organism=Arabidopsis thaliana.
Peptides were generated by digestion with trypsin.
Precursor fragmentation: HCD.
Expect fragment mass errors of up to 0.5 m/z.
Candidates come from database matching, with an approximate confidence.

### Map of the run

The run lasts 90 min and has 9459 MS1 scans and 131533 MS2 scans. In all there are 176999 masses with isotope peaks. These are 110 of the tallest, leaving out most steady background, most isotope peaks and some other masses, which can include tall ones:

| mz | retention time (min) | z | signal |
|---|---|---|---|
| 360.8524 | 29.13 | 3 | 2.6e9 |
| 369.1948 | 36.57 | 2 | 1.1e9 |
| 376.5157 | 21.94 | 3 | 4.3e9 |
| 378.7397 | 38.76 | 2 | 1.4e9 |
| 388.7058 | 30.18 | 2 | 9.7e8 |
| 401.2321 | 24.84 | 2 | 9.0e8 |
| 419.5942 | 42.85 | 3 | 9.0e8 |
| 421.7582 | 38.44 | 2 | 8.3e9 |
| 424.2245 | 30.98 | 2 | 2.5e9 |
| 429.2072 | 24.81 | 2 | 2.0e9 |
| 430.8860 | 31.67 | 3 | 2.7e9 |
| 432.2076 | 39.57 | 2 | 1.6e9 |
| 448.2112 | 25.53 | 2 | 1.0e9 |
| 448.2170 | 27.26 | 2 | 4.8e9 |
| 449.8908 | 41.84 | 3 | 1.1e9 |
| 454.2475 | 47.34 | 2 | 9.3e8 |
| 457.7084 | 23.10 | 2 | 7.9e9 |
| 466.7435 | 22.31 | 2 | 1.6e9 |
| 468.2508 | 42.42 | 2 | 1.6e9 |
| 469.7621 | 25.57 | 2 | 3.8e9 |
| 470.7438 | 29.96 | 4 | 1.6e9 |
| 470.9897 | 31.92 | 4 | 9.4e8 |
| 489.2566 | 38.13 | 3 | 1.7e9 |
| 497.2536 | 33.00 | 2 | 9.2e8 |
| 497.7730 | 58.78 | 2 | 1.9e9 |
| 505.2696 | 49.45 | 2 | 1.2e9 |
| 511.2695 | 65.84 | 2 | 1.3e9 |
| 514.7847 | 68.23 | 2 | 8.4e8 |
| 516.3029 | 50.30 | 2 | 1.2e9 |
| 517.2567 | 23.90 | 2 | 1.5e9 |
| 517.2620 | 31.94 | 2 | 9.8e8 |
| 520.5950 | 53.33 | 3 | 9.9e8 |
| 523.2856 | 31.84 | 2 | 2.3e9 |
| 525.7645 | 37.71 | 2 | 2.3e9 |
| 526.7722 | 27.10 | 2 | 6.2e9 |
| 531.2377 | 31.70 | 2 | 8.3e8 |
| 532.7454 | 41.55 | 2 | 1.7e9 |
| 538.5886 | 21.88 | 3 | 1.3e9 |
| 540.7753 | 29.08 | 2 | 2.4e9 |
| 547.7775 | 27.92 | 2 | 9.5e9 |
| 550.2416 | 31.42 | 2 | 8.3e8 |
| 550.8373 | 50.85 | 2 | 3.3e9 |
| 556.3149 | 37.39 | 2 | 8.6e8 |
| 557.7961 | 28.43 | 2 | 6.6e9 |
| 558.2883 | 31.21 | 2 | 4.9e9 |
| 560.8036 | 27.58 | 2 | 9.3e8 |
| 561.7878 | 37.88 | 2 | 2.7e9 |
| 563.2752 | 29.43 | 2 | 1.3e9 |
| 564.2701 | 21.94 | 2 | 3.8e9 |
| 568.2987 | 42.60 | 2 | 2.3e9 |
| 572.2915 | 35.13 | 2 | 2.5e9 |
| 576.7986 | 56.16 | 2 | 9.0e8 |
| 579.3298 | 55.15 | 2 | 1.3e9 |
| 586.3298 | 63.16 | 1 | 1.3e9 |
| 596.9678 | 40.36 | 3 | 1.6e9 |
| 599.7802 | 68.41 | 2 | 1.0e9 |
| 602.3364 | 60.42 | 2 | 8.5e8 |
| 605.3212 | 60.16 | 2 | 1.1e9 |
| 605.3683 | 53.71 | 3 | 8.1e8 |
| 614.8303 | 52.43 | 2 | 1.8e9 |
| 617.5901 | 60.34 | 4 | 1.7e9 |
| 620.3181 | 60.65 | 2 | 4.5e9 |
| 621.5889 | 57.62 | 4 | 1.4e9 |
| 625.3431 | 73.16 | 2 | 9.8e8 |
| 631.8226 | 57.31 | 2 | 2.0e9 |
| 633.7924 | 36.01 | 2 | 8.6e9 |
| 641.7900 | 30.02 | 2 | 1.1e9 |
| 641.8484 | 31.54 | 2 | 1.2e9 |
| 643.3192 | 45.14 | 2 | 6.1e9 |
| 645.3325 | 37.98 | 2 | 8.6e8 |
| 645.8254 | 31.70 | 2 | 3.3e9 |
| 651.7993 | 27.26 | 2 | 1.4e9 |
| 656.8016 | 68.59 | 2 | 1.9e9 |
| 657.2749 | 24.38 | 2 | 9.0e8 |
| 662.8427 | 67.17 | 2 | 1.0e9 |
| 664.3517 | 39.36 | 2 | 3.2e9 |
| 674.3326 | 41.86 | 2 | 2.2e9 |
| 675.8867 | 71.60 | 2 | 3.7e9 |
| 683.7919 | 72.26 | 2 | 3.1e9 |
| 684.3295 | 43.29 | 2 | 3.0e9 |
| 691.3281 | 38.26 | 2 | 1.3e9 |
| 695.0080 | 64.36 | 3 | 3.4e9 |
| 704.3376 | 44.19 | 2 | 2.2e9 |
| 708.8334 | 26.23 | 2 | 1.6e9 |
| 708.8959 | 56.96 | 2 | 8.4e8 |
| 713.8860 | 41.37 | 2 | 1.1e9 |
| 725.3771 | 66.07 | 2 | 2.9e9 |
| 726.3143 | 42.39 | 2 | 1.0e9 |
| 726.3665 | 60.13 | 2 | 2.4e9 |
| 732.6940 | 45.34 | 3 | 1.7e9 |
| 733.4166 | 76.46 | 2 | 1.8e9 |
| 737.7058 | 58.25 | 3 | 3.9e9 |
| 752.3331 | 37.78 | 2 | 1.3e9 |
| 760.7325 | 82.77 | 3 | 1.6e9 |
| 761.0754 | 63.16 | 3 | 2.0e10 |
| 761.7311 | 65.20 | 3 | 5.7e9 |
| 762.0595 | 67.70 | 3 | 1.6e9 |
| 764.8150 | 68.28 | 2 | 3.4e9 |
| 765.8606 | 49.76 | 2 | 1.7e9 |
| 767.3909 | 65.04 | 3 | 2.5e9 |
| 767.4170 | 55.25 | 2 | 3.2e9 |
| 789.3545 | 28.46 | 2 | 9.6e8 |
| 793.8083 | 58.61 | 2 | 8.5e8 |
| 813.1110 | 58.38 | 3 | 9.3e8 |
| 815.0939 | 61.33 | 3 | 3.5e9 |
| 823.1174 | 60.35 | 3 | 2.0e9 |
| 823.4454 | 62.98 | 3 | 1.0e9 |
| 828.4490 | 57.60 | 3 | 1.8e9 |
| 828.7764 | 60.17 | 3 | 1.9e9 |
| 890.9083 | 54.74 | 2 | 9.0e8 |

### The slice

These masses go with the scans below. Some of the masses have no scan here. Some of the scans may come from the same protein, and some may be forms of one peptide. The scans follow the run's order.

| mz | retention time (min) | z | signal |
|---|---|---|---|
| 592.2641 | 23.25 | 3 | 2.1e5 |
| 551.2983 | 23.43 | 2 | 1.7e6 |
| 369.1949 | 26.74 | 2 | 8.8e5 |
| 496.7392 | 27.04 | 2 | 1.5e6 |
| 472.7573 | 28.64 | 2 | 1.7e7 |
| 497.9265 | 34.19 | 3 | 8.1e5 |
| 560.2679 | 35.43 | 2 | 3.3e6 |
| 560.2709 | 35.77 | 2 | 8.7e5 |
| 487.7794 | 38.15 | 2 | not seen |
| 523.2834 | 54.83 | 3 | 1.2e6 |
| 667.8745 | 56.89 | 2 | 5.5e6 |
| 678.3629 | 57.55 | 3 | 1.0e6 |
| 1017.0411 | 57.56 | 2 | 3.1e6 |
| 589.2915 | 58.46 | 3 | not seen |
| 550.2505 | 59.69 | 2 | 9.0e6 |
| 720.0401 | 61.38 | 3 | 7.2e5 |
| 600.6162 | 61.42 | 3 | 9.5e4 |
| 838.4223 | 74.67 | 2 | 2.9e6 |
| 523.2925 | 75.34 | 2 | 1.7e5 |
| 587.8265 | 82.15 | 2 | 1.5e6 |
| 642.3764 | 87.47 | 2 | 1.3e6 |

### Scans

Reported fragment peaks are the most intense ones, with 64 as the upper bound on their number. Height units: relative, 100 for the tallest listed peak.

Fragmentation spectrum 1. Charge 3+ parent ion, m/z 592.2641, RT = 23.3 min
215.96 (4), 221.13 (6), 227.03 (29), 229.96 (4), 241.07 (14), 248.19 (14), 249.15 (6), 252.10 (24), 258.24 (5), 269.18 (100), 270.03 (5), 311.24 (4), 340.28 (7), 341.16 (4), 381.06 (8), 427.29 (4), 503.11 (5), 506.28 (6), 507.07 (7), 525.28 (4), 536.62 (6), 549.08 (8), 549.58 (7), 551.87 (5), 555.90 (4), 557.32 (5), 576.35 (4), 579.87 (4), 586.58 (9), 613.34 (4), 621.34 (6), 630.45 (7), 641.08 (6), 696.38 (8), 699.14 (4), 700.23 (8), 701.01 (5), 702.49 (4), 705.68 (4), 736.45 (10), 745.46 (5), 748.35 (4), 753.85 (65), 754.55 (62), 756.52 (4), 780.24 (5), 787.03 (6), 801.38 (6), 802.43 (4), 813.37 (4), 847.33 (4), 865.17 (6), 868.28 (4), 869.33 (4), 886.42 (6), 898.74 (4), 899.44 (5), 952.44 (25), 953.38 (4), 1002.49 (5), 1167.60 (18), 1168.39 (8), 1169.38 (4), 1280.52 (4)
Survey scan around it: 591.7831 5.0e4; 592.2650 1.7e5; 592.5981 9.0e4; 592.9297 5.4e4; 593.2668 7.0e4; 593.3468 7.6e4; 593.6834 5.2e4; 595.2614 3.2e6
Ion assignments: 269.18 = b2, 753.85 = y13^2, 952.44 = y8, 252.10 = b2-NH3, 1167.60 = y10, 241.07 = a2, 248.19 = y2, 736.45 = y6, 586.58 = precursor-H2O^3, 700.23 = b12^2, 696.38 = y12-H2O^2, 641.08 = y11^2, 506.28 = y4, 621.34 = y5, 311.24 = y5^2, 953.38 = y8 13C
Leading candidate: MHPEISKSEDDEETK
Estimated probability: 99%
Protein: Prostaglandin E synthase 2 (MJC20.26, Q9FHX0)

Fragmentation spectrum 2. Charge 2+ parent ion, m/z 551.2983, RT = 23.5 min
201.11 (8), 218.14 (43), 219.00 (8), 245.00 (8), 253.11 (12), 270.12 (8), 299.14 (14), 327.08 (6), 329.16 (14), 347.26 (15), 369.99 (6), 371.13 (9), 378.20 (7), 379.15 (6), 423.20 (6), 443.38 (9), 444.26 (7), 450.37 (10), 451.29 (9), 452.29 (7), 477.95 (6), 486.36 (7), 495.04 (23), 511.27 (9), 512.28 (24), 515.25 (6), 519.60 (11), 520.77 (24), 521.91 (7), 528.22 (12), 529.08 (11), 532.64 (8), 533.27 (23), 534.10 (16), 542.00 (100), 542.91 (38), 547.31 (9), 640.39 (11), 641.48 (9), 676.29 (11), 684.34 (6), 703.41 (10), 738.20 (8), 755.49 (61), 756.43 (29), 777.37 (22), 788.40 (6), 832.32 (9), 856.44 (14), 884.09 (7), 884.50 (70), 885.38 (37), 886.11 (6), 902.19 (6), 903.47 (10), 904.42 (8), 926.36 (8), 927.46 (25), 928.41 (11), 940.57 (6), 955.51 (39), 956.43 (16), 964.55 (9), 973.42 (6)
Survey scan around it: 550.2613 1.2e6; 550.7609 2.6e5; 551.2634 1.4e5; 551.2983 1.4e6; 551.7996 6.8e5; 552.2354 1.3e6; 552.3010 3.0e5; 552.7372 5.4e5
Ion assignments: 542.00 = precursor-H2O^2, 884.50 = b7, 755.49 = b6, 218.14 = y2, 955.51 = b8, 885.38 = b7 13C, 756.43 = b6 13C, 512.28 = b4, 495.04 = y8^2, 956.43 = b8 13C, 347.26 = y3, 856.44 = a7, 253.11 = b2-NH3, 640.39 = b5, 703.41 = y6, 832.32 = y7, 270.12 = b2, 201.11 = y2-NH3, 378.20 = b6^2
Leading candidate: LREIQDEAK
Estimated probability: 99%
Protein: Kinesin-like protein KIN-14B (KIN14B, Q9FKP4)

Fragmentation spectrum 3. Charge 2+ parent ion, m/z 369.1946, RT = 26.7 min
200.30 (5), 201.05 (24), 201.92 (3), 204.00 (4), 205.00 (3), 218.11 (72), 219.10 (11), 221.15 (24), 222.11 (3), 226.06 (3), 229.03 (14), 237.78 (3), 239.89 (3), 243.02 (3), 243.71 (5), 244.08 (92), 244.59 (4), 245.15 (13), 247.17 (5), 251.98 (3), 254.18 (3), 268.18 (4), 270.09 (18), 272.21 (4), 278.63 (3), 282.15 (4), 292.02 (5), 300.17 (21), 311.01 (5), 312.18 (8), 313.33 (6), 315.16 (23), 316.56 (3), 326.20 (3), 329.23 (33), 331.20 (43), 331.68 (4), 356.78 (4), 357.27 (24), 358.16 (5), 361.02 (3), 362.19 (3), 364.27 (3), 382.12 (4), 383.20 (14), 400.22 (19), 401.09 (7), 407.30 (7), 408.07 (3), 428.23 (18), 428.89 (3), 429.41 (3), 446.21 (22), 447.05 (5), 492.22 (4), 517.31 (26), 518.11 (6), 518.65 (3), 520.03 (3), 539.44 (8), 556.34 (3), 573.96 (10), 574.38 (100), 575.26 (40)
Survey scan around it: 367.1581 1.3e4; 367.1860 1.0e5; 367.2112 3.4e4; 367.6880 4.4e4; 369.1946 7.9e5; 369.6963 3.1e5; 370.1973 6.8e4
Ion assignments: 574.38 = y6, 218.11 = y2, 331.20 = y3, 575.26 = y6 13C, 517.31 = y5, 221.15 = b2, 201.05 = y2-NH3, 446.21 = y4, 428.23 = y4-H2O, 518.11 = y5 13C, 292.02 = b3, 447.05 = y4 13C, 556.34 = y6-H2O
Leading candidate: YGADLAK
Estimated probability: 99%
Protein: Mitochondrial fission protein ELM1 (ELM1, Q93YN4)

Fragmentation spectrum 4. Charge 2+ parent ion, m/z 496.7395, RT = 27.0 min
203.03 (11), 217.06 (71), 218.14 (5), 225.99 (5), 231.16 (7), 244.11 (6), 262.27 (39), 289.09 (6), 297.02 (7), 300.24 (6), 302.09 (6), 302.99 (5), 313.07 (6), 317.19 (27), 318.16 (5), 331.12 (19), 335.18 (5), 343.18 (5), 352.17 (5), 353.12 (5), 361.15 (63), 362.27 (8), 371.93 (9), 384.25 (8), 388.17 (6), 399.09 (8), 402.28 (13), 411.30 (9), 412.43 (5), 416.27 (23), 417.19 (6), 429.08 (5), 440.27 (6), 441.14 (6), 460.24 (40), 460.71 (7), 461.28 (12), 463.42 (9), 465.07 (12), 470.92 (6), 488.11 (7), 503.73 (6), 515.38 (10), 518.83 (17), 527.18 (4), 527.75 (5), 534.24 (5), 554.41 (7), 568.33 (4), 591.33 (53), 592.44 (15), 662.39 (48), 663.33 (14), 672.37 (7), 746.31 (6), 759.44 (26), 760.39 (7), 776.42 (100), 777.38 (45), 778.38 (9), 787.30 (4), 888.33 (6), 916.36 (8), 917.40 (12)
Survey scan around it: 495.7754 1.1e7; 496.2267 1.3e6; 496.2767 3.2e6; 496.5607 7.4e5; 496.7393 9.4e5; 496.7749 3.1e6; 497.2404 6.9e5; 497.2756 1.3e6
Ion assignments: 776.42 = y7, 217.06 = b2, 361.15 = y3, 591.33 = y5, 662.39 = y6, 777.38 = y7 13C, 460.24 = y4, 262.27 = y2, 759.44 = y7-NH3, 331.12 = b3, 592.44 = y5 13C, 663.33 = y6 13C, 402.28 = b4, 384.25 = b4-H2O, 362.27 = y3 13C, 760.39 = y7-NH3 13C, 244.11 = y2-H2O, 888.33 = y8-NH3, 313.07 = b3-H2O, 343.18 = y3-H2O
Leading candidate: SENAMVVDK
Estimated probability: 99%
Protein: Kinesin-like protein KIN-14B (KIN14B, Q9FKP4)

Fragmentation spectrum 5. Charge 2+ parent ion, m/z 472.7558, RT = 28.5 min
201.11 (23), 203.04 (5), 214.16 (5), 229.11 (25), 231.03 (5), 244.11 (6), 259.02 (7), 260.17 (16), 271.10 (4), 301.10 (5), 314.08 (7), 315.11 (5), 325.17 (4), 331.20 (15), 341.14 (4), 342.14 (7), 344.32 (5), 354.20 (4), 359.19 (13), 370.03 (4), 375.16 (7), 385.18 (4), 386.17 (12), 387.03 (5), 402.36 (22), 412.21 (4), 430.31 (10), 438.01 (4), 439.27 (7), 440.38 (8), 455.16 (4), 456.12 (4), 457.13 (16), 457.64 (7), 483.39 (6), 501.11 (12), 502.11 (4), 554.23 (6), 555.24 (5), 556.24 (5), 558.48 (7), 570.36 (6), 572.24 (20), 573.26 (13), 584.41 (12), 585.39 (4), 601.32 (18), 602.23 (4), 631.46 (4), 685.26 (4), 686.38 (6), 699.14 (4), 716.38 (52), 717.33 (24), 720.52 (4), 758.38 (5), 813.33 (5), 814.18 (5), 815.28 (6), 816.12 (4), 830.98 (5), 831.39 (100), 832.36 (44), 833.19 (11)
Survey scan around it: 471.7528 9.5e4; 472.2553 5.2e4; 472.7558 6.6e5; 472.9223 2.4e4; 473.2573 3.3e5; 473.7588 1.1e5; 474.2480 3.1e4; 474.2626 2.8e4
Ion assignments: 831.39 = y8, 716.38 = y7, 832.36 = y8 13C, 229.11 = b2, 717.33 = y7 13C, 201.11 = a2, 402.36 = y4, 601.32 = y6, 260.17 = y2, 331.20 = y3, 359.19 = y7^2, 584.41 = y6-NH3, 813.33 = y8-H2O, 455.16 = b4-NH3, 385.18 = y4-NH3, 685.26 = b7, 585.39 = y6-NH3 13C, 602.23 = y6 13C
Leading candidate: IDDQAAAIK
Estimated probability: 98%
Protein: DAR GTPase 3, chloroplastic (DGP3, Q8H1F6)

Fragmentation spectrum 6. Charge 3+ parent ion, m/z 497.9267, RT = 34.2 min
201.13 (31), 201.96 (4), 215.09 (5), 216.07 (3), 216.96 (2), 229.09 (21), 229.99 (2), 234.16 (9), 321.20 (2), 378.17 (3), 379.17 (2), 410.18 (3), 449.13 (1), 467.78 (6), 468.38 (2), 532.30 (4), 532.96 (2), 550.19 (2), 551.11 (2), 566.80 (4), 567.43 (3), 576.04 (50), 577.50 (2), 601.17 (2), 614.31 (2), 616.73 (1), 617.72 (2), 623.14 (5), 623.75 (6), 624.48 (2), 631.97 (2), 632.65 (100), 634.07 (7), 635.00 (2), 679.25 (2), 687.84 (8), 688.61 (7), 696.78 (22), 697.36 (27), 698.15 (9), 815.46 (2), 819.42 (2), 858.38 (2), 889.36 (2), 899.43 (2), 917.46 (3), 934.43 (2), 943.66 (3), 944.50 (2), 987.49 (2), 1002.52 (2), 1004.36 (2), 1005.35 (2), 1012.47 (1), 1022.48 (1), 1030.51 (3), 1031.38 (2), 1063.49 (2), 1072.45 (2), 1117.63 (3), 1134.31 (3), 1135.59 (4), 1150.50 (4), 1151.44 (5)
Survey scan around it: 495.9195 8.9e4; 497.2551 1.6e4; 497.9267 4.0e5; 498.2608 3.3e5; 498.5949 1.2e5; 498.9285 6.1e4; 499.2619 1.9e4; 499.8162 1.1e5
Ion assignments: 632.65 = y12^2, 576.04 = y11^2, 201.13 = a2, 696.78 = y13^2, 229.09 = b2, 234.16 = y2, 467.78 = y9^2, 1150.50 = y11, 917.46 = y9-NH3, 410.18 = y8^2, 378.17 = y4, 321.20 = y3
Leading candidate: VEISEDRLTAGSSK
Estimated probability: 99%
Protein: Protein TRAUCO (TRO, Q9C8J7)

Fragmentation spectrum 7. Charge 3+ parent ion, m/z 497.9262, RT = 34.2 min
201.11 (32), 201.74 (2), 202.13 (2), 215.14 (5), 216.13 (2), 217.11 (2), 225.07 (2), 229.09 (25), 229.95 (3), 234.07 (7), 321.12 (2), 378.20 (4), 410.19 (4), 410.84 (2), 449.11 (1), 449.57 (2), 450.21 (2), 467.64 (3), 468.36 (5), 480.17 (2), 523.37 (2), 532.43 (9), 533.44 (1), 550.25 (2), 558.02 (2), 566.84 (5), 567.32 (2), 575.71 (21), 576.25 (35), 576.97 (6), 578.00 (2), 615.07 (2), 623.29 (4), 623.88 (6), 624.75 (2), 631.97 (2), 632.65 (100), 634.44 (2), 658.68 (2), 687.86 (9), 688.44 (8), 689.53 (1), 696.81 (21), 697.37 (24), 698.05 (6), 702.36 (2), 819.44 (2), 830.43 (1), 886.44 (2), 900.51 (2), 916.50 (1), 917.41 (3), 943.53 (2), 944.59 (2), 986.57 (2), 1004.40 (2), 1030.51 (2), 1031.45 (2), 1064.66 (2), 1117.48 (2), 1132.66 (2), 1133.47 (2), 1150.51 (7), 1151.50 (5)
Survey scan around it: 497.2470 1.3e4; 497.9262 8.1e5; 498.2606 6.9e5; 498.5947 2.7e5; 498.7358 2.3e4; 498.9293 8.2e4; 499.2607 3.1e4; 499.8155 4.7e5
Same precursor as scan 6 and at about the same time. Shared peaks include that scan's y3, y4, y8^2, y9^2, y11, y11^2, y12^2 and y13^2.
Ion assignments: 632.65 = y12^2, 576.25 = y11^2, 201.11 = a2, 229.09 = b2, 696.81 = y13^2, 687.86 = y13-H2O^2, 532.43 = y10^2, 1150.51 = y11, 234.07 = y2, 566.84 = y11-H2O^2, 1151.50 = y11 13C, 378.20 = y4, 623.29 = y12-H2O^2, 410.19 = y8^2, 917.41 = y9-NH3, 467.64 = y9^2, 321.12 = y3
Leading candidate: VEISEDRLTAGSSK
Estimated probability: 99%
Protein: Protein TRAUCO (TRO, Q9C8J7)

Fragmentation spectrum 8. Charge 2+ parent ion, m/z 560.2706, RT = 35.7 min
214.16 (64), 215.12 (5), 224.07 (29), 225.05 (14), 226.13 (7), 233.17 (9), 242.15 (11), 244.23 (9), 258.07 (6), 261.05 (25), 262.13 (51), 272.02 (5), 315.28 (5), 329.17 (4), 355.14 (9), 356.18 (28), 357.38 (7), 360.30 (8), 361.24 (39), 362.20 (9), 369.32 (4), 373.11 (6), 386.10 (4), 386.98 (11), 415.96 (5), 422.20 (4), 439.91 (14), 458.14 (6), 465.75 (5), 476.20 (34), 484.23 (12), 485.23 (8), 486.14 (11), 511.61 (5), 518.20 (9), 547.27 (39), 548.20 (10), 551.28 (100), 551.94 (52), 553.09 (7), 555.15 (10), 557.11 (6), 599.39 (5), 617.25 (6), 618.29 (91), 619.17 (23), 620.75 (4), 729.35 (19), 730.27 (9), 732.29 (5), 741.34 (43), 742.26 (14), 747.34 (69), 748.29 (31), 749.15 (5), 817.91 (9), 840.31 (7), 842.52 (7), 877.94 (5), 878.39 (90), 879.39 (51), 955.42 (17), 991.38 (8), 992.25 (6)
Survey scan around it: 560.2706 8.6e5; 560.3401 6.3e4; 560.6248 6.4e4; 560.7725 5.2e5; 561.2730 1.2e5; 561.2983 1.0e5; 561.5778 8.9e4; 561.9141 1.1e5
Ion assignments: 551.28 = precursor-H2O^2, 618.29 = y6, 878.39 = y8, 747.34 = y7, 214.16 = a2, 262.13 = y2, 879.39 = y8 13C, 741.34 = b7-H2O, 547.27 = y5, 361.24 = y3, 476.20 = y4, 748.29 = y7 13C, 224.07 = b2-H2O, 356.18 = b3-NH3, 619.17 = y6 13C, 729.35 = y7-H2O, 955.42 = b9-H2O, 439.91 = y8^2, 484.23 = b4-H2O, 242.15 = b2, 548.20 = y5 13C, 355.14 = b3-H2O, 362.20 = y3 13C, 730.27 = y7-H2O 13C, 991.38 = y9, 357.38 = b3-NH3 13C, 840.31 = b8-H2O, 458.14 = y4-H2O, 373.11 = b3
Leading candidate: QLMEAADVDK
Estimated probability: 99%
Protein: Calcium-dependent protein kinase 29 (CPK29, Q8RWL2)

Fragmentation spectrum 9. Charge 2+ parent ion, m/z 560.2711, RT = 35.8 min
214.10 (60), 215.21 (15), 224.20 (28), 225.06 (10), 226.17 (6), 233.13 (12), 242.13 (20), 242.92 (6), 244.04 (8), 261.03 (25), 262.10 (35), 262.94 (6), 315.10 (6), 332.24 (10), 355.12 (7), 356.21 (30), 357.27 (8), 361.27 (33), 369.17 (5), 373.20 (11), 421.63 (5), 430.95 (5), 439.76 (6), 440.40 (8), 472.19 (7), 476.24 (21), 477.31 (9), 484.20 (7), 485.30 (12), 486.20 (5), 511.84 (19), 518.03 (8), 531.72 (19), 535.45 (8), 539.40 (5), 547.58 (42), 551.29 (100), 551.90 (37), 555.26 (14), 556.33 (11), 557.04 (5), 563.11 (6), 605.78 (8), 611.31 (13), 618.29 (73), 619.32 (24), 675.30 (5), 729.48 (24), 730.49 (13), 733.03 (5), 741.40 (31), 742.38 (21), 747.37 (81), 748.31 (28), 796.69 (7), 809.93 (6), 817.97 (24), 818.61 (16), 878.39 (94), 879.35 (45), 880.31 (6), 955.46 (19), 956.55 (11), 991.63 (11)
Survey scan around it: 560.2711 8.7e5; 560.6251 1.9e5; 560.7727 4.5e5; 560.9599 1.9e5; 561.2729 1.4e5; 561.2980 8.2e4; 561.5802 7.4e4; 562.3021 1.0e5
Same precursor as scan 8 and at about the same time. Recurring here: that scan's b3, y2, y3, y4, y6, y7, y8 and y8^2.
Ion assignments: 551.29 = precursor-H2O^2, 878.39 = y8, 747.37 = y7, 618.29 = y6, 214.10 = a2, 879.35 = y8 13C, 262.10 = y2, 361.27 = y3, 741.40 = b7-H2O, 356.21 = b3-NH3, 748.31 = y7 13C, 224.20 = b2-H2O, 619.32 = y6 13C, 476.24 = y4, 242.13 = b2, 955.46 = b9-H2O, 555.26 = b5-H2O, 485.30 = b4-NH3, 373.20 = b3, 956.55 = b9-H2O 13C, 477.31 = y4 13C, 357.27 = b3-NH3 13C, 484.20 = b4-H2O, 355.12 = b3-H2O, 439.76 = y8^2, 486.20 = b4-NH3 13C
Leading candidate: QLMEAADVDK
Estimated probability: 99%
Protein: Calcium-dependent protein kinase 29 (CPK29, Q8RWL2)

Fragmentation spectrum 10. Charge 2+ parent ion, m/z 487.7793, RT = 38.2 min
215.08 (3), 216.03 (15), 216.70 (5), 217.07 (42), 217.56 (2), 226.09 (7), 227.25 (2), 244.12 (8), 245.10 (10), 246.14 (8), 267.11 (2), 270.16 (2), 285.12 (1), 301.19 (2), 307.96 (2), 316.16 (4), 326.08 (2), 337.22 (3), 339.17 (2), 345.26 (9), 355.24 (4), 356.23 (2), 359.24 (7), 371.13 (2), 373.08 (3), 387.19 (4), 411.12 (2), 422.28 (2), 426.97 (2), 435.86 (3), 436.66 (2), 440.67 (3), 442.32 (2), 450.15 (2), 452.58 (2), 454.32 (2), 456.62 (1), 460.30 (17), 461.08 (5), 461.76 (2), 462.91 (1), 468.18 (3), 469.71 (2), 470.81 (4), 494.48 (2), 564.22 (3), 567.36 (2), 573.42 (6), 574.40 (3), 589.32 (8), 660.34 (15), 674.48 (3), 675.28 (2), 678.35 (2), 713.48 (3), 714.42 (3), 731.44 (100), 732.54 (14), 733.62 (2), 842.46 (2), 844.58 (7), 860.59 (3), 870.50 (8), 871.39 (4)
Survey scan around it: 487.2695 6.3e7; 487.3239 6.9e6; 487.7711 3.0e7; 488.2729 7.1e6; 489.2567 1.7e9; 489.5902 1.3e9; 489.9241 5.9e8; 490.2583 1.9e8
Ion assignments: 731.44 = y7, 460.30 = y4, 216.03 = a2, 732.54 = y7 13C, 246.14 = y2, 244.12 = b2, 226.09 = b2-H2O, 359.24 = y3, 573.42 = y5, 713.48 = y7-H2O, 860.59 = y8, 674.48 = y6, 842.46 = y8-H2O
Leading candidate: NEGTITLVK
Estimated probability: 99%
Protein: Kinesin-like protein KIN-14B (KIN14B, Q9FKP4)

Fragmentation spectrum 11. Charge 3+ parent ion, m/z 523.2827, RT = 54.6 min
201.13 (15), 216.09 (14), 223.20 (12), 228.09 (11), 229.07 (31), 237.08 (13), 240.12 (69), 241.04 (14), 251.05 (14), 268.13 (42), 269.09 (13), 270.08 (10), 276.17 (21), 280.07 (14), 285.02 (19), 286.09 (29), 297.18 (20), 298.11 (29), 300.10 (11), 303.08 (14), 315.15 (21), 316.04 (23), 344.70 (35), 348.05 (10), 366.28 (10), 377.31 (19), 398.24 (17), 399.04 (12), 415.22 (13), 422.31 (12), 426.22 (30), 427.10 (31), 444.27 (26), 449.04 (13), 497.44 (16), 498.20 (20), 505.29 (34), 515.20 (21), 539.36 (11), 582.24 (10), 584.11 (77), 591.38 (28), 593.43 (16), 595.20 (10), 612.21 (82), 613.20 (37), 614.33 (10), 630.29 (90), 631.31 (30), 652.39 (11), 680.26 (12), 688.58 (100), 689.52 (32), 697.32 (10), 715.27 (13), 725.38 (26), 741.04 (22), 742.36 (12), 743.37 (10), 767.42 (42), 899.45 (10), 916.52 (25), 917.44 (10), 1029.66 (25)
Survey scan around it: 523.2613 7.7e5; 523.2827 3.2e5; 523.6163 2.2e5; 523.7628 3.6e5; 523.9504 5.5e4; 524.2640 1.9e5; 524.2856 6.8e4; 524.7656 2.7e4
Ion assignments: 688.58 = y6 or y12-H2O^2, 584.11 = y10^2, 767.42 = b7, 344.70 = y6^2, 591.38 = y5, 916.52 = y8, 1029.66 = y9, 741.04 = y13^2, 276.17 = y2, 377.31 = y3, 303.08 = b3, 539.36 = b5, 652.39 = b6, 917.44 = y8 13C
Leading candidate: SSQVHIDLPTLTEK
Estimated probability: 99%
Protein: Pyruvate kinase (At3g52990, Q94KE3)

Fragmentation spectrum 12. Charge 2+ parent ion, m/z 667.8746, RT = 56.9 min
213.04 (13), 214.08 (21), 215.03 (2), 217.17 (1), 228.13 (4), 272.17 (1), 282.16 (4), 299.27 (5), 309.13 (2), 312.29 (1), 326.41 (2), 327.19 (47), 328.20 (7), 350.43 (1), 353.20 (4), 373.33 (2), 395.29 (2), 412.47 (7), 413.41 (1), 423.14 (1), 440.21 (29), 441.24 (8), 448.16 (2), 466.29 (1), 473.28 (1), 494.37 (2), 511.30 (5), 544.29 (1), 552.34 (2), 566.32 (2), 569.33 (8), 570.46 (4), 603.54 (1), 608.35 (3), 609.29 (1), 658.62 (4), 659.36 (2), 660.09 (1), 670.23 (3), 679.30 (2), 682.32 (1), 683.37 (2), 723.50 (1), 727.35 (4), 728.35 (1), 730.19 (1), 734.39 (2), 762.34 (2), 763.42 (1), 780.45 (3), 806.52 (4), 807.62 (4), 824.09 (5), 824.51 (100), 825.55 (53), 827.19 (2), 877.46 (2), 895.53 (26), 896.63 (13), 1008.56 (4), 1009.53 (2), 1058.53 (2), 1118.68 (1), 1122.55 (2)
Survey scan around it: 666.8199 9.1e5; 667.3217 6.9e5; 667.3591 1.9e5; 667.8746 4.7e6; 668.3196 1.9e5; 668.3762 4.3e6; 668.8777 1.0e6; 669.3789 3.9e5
Ion assignments: 824.51 = y6, 825.55 = y6 13C, 327.19 = b3, 440.21 = b4, 895.53 = y7, 213.04 = b2, 441.24 = b4 13C, 511.30 = b5, 299.27 = a3, 806.52 = y6-H2O, 1008.56 = y8, 1122.55 = y9, 448.16 = y7^2, 494.37 = b5-NH3, 1009.53 = y8 13C
Leading candidate: IVNLARQTYEK
Estimated probability: 95%
Protein: Mitochondrial fission protein ELM1 (ELM1, Q93YN4)

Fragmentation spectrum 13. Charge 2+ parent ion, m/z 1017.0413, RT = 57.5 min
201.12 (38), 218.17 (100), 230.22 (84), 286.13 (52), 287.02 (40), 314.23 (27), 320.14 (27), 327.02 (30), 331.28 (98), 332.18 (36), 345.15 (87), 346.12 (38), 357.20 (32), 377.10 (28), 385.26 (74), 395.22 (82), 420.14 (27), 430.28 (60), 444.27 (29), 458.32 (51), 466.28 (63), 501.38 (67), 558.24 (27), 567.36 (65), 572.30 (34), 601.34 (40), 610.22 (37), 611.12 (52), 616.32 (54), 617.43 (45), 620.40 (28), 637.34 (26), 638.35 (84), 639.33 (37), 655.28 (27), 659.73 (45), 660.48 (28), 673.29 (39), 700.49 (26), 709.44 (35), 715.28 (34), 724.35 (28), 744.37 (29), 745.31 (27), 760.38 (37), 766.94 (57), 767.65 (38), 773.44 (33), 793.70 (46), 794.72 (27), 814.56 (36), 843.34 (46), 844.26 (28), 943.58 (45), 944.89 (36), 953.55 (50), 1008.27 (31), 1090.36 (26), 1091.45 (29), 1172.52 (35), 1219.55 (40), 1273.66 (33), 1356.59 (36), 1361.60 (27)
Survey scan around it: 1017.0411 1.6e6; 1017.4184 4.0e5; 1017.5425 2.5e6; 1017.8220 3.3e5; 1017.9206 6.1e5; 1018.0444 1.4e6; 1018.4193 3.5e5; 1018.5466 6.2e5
Ion assignments: 218.17 = y2, 331.28 = y3, 345.15 = b3, 230.22 = b2, 501.38 = y5, 430.28 = y4, 616.32 = y6, 458.32 = b4, 943.58 = y9, 1219.55 = b12, 673.29 = b7, 760.38 = b8, 814.56 = y8, 1172.52 = y11, 572.30 = b6, 1273.66 = y12, 1008.27 = precursor-H2O^2, 314.23 = y3-NH3, 655.28 = b7-H2O, 637.34 = y12^2, 700.49 = b14-H2O^2
Leading candidate: TKDLGGTSTTQEVVDAVIAK
Estimated probability: 99%
Protein: Isocitrate dehydrogenase [NAD] regulatory subunit 1, mitochondrial (IDH1, Q8LFC0)

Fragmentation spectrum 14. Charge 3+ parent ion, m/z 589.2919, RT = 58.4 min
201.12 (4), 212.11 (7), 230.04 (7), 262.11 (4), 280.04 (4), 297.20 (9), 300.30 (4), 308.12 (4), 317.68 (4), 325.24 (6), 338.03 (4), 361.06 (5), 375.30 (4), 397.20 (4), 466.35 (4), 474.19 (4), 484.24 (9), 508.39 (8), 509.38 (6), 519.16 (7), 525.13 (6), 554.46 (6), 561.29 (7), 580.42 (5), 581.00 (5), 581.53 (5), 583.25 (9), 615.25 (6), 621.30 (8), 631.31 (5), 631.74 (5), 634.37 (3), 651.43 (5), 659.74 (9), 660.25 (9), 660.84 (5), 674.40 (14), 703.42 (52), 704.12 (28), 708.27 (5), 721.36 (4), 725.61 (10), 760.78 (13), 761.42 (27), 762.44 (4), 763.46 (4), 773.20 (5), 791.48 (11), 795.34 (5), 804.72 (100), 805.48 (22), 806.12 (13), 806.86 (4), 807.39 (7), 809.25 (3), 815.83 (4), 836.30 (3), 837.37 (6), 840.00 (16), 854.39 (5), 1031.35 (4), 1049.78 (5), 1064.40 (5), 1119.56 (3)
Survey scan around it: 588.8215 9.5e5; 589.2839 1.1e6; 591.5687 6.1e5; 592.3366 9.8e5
Ion assignments: 804.72 = y14^2, 703.42 = y12^2, 840.00 = y15^2, 760.78 = y13^2, 791.48 = y6, 659.74 = y11^2, 583.25 = precursor-H2O^3, 361.06 = b4
Leading candidate: SASDSGGRQEGLLWFR
Estimated probability: 99%
Protein: Probable protein phosphatase 2C 64 (PP2C64, Q5PNS9)

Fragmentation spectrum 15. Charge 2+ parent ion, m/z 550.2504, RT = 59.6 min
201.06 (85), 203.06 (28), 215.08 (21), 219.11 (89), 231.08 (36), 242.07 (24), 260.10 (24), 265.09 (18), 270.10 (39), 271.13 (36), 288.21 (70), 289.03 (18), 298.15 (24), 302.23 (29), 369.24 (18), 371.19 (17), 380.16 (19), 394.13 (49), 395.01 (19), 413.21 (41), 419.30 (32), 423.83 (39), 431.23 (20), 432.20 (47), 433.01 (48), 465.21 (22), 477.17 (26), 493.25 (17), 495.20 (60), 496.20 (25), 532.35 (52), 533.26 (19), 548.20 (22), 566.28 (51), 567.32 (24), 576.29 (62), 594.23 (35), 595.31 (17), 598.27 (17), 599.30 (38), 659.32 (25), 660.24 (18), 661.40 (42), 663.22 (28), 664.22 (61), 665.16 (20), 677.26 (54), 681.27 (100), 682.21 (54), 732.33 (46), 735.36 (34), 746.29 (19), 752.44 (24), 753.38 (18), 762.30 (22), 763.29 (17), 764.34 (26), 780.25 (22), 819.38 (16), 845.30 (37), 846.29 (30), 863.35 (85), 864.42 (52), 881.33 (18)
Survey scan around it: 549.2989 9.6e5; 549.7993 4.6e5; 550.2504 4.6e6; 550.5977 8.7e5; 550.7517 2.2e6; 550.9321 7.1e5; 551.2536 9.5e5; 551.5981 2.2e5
Ion assignments: 681.27 = b5, 219.11 = y2, 288.21 = b2, 682.21 = b5 13C, 566.28 = b4, 270.10 = b2-H2O, 419.30 = y4, 302.23 = y3-H2O, 663.22 = b5-H2O, 260.10 = a2, 567.32 = b4 13C, 780.25 = b6, 762.30 = b6-H2O, 548.20 = b4-H2O, 881.33 = b7
Leading candidate: WTYDDVTVT
Estimated probability: 98%
Protein: Small ribosomal subunit protein uS7y (RPS5B, P51427)

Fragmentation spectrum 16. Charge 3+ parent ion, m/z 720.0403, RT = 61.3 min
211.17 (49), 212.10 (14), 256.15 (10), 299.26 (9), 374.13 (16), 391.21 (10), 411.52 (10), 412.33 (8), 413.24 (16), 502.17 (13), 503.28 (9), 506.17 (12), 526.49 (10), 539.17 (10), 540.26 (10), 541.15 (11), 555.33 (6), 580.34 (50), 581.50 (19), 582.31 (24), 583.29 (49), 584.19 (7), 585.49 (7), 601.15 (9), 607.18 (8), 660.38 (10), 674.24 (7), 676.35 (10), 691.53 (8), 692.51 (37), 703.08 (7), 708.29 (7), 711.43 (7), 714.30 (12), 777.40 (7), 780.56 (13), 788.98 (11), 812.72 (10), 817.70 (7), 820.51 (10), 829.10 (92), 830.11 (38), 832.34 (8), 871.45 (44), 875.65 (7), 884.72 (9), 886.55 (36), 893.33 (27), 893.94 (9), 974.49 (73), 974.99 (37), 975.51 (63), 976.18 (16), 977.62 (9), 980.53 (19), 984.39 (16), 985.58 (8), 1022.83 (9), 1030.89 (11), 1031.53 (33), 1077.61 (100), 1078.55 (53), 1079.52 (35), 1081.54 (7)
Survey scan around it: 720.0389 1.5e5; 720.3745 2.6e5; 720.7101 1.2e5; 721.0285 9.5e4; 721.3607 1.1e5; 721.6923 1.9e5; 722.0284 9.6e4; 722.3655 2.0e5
Ion assignments: 1077.61 = y9, 829.10 = y14^2, 974.49 = y16^2, 1078.55 = y9 13C, 211.17 = b2, 1031.53 = y17^2, 893.33 = y15^2, 582.31 = y4, 980.53 = y8, 374.13 = b3, 780.56 = y13^2, 502.17 = b4, 714.30 = precursor-H2O^3, 788.98 = b14^2, 541.15 = b9^2, 539.17 = y9^2, 711.43 = y5, 1081.54 = b9
Leading candidate: PLYQPPRNDPPATEFFIR
Estimated probability: 99%
Protein: Uncharacterized protein F8M21_160 (F8M21_160, Q9LXF5)

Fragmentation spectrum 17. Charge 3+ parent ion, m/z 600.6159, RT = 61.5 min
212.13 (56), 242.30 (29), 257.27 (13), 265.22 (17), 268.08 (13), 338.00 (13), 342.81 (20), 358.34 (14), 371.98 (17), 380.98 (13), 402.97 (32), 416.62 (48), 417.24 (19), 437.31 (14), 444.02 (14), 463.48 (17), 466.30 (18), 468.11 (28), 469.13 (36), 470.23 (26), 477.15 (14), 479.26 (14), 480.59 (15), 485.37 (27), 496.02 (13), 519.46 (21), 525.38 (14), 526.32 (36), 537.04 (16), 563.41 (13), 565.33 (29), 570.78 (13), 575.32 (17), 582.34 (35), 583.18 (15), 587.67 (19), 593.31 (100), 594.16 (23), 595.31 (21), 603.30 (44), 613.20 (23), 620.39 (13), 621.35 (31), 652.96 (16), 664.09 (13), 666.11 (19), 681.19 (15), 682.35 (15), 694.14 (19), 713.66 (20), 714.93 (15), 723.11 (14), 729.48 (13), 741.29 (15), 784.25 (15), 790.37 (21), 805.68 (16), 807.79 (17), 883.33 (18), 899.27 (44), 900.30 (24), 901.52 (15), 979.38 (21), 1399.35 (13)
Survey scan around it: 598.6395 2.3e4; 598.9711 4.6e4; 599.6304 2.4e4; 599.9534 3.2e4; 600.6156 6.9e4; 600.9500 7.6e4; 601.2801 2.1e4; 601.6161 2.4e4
Ion assignments: 899.27 = y8, 526.32 = y4, 582.34 = b6, 565.33 = b6-NH3, 485.37 = b5, 900.30 = y8 13C, 613.20 = y5, 694.14 = y13^2, 583.18 = b6 13C, 784.25 = y7, 268.08 = b3-H2O
Leading candidate: GDLQAPVGYDGNSFGFR
Estimated probability: 99%
Protein: Protein TRAUCO (TRO, Q9C8J7)

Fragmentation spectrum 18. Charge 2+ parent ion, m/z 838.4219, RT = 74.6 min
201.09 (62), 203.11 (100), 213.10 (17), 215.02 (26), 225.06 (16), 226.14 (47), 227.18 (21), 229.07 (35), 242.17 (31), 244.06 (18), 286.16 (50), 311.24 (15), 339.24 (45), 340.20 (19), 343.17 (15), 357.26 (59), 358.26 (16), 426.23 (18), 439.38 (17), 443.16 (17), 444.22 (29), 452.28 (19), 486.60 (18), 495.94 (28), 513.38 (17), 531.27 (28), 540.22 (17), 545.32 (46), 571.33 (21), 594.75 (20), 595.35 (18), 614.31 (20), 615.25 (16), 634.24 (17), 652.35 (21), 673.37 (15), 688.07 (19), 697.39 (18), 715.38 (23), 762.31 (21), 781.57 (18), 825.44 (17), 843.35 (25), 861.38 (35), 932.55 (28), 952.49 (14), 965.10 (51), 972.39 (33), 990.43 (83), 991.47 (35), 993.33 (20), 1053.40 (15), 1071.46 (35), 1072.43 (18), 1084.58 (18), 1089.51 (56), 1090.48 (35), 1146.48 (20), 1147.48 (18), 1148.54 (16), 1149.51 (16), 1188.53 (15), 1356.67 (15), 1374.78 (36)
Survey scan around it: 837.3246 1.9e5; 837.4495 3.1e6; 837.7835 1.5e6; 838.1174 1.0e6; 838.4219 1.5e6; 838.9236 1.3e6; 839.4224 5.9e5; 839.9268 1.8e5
Ion assignments: 203.11 = y2, 990.43 = b10, 201.09 = a2, 1089.51 = b11, 286.16 = b3, 1374.78 = b14, 229.07 = b2, 861.38 = b9, 1071.46 = b11-H2O, 991.47 = b10 13C, 1090.48 = b11 13C, 972.39 = b10-H2O, 444.22 = b5, 531.27 = b6, 843.35 = b9-H2O, 715.38 = b8-H2O, 614.31 = b7-H2O, 426.23 = b5-H2O, 1072.43 = b11-H2O 13C, 1188.53 = b12, 1356.67 = b14-H2O, 343.17 = b4
Leading candidate: DLGGTSTTQEVVDAVIA
Estimated probability: 99%
Protein: Isocitrate dehydrogenase [NAD] regulatory subunit 1, mitochondrial (IDH1, Q8LFC0)

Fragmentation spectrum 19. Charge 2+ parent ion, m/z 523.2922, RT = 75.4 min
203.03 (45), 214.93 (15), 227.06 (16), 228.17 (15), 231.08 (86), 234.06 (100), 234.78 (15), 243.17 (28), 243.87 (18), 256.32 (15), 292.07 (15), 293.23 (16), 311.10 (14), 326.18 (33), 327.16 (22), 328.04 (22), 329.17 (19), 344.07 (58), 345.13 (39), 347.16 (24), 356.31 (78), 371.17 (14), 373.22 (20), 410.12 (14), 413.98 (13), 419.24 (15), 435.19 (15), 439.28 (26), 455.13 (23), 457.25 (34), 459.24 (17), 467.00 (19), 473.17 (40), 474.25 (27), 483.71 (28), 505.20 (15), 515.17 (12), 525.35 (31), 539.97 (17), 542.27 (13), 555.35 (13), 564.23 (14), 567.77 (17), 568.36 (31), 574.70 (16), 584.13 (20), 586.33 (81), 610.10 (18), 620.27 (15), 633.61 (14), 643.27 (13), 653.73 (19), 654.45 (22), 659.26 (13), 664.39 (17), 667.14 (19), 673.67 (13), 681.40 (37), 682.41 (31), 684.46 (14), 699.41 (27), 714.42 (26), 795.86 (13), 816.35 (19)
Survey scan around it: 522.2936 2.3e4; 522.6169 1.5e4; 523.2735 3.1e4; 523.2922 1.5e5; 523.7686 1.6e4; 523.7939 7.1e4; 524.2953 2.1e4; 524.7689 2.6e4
Ion assignments: 234.06 = y2, 231.08 = y4^2, 586.33 = b5, 681.40 = b6-H2O, 457.25 = b4, 699.41 = b6, 439.28 = b4-H2O, 347.16 = y3, 328.04 = b3
Leading candidate: DLVEEILSK
Estimated probability: 40%
Protein: F-box protein At3g19890 (At3g19890, Q4PSN8), if the peptide is right

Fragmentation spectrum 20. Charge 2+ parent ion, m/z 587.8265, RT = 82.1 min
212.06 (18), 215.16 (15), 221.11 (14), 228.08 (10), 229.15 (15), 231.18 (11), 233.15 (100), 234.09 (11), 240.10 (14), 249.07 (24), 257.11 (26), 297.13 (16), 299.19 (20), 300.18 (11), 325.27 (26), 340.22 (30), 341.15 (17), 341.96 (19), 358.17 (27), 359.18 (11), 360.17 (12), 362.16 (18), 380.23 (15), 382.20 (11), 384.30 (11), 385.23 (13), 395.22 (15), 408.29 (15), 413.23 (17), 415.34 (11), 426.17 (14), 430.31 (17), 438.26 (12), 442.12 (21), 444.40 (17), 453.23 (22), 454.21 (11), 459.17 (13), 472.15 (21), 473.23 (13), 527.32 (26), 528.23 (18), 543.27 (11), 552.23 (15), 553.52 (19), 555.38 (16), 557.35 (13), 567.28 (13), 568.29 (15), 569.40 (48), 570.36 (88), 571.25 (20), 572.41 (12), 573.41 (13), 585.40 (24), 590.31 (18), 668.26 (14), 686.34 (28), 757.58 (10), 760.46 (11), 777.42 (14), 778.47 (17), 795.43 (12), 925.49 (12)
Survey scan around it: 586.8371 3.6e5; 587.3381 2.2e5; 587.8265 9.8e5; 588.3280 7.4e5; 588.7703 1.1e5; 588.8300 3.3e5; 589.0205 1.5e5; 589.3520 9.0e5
Ion assignments: 233.15 = y2, 340.22 = b4-H2O, 686.34 = y7-H2O, 358.17 = b4, 257.11 = b3, 453.23 = b5-H2O, 590.31 = y5, 362.16 = y3-H2O, 215.16 = y2-H2O, 380.23 = y3, 229.15 = a3, 568.29 = b7-NH3, 240.10 = b3-NH3, 777.42 = b9-H2O, 567.28 = b7-H2O, 925.49 = b10-NH3, 795.43 = b9
Leading candidate: NAATLGGPLFTL
Estimated probability: 99%
Protein: a variant or close relative of Pyruvate kinase (At3g52990, Q94KE3)

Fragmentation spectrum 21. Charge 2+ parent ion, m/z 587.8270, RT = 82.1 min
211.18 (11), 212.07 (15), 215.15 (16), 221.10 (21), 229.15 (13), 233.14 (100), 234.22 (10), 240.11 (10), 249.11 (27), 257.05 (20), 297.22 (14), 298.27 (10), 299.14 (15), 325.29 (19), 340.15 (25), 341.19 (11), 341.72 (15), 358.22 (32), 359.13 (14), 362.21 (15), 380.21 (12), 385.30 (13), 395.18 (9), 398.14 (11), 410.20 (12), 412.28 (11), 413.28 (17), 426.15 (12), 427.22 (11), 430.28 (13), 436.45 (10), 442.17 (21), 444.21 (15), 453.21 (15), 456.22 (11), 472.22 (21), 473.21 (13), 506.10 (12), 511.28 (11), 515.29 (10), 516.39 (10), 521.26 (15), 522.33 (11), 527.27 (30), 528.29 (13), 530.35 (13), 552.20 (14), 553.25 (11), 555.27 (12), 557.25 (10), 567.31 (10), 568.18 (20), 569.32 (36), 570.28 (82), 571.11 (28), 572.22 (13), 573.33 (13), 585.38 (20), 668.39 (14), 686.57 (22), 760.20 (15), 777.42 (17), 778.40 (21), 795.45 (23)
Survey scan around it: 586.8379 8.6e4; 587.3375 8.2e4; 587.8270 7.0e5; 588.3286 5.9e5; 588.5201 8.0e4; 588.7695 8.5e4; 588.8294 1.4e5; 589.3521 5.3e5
Same precursor as scan 20 and at about the same time. Shared peaks include scan 20's b3, b4, b9, y2 and y3.
Ion assignments: 233.14 = y2, 358.22 = b4, 340.15 = b4-H2O, 795.45 = b9, 778.40 = b9-NH3, 257.05 = b3, 585.38 = b7, 777.42 = b9-H2O, 215.15 = y2-H2O, 362.21 = y3-H2O, 453.21 = b5-H2O, 229.15 = a3, 380.21 = y3, 511.28 = b6-NH3, 567.31 = b7-H2O, 240.11 = b3-NH3
Leading candidate: NAATLGGPLFTL
Estimated probability: 99%
Protein: a variant or close relative of Pyruvate kinase (At3g52990, Q94KE3)

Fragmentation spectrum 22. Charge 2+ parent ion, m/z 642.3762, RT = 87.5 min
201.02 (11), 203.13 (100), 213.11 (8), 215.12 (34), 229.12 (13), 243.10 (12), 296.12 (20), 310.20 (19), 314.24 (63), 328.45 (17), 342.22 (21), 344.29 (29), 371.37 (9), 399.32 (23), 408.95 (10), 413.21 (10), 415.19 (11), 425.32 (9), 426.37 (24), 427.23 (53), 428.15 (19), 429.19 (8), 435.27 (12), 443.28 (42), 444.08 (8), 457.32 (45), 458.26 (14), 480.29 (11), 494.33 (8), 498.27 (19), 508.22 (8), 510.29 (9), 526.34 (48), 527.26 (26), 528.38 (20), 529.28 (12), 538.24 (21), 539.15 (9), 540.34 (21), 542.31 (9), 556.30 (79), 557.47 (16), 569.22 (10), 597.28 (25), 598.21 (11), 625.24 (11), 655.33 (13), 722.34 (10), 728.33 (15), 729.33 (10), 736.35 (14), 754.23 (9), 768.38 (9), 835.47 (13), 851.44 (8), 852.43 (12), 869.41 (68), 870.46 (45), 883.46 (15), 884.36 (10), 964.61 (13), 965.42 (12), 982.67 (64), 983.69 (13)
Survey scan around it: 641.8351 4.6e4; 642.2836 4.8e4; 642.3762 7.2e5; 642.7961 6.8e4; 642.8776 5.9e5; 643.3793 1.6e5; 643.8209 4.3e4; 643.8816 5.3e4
Ion assignments: 203.13 = y2, 556.30 = b5, 869.41 = b8, 982.67 = b9, 457.32 = b4, 870.46 = b8 13C, 215.12 = b2, 538.24 = b5-H2O, 310.20 = b3-H2O, 557.47 = b5 13C, 728.33 = y7, 736.35 = b7-H2O, 458.26 = b4 13C, 983.69 = b9 13C, 964.61 = b9-H2O, 415.19 = y4, 539.15 = b5-H2O 13C, 851.44 = b8-H2O
Leading candidate: ITLEVPTDLVAL
Estimated probability: 99%
Protein: Aminopeptidase M1 (APM1, Q8VZH2)

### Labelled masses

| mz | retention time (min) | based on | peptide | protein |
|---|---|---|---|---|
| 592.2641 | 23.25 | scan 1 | MHPEISKSEDDEETK | MJC20.26 |
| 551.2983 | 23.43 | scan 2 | LREIQDEAK | KIN14B |
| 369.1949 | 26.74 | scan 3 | YGADLAK | ELM1 |
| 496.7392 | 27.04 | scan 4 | SENAMVVDK | KIN14B |
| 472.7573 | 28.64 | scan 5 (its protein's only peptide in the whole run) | IDDQAAAIK | DGP3 (rests on one peptide) |
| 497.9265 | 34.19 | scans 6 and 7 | VEISEDRLTAGSSK | TRO |
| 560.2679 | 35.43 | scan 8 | QLMEAADVDK | CPK29 |
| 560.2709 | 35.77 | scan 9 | QLMEAADVDK | CPK29 |
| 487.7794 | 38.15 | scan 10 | NEGTITLVK | KIN14B |
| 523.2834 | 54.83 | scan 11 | SSQVHIDLPTLTEK | Pyruvate kinase (Q94KE3) |
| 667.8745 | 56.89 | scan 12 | IVNLARQTYEK | ELM1 |
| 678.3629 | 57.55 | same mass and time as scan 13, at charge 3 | TKDLGGTSTTQEVVDAVIAK | IDH1 |
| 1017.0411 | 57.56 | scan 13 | TKDLGGTSTTQEVVDAVIAK | IDH1 |
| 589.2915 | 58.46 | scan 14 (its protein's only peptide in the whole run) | SASDSGGRQEGLLWFR | PP2C64 (rests on one peptide) |
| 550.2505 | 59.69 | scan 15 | WTYDDVTVT | RPS5B |
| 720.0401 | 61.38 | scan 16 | PLYQPPRNDPPATEFFIR | Uncharacterized protein F8M21_160 (Q9LXF5) |
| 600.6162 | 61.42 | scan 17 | GDLQAPVGYDGNSFGFR | TRO |
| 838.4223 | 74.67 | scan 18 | DLGGTSTTQEVVDAVIA | IDH1 |
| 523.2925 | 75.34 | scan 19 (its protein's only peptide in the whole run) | DLVEEILSK (only a guess) | At3g19890, if the peptide is right (rests on one peptide) |
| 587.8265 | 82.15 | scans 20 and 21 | NAATLGGPLFTL | a variant or close relative of Pyruvate kinase (Q94KE3) |
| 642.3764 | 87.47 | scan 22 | ITLEVPTDLVAL | APM1 |

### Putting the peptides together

- Scans 2, 4 and 10: 3 peptides of Kinesin-like protein KIN-14B (KIN14B, Q9FKP4). These scans cover residues 527-535, 685-693 and 876-884 of its 1264 residues.
- Scans 3 and 12: 2 peptides of Mitochondrial fission protein ELM1 (ELM1, Q93YN4). These scans cover residues 133-143 and 272-278 of its 427 residues.
- Scans 6, 7 and 17: 2 peptides of Protein TRAUCO (TRO, Q9C8J7). These scans cover residues 284-297 and 337-353 of its 509 residues.
- Scans 11, 20 and 21: 2 peptides of Pyruvate kinase (At3g52990, Q94KE3) or of its close relatives.
- Scans 13 and 18: 2 peptides of Isocitrate dehydrogenase [NAD] regulatory subunit 1, mitochondrial (IDH1, Q8LFC0). These scans cover residues 346-365 of its 367 residues.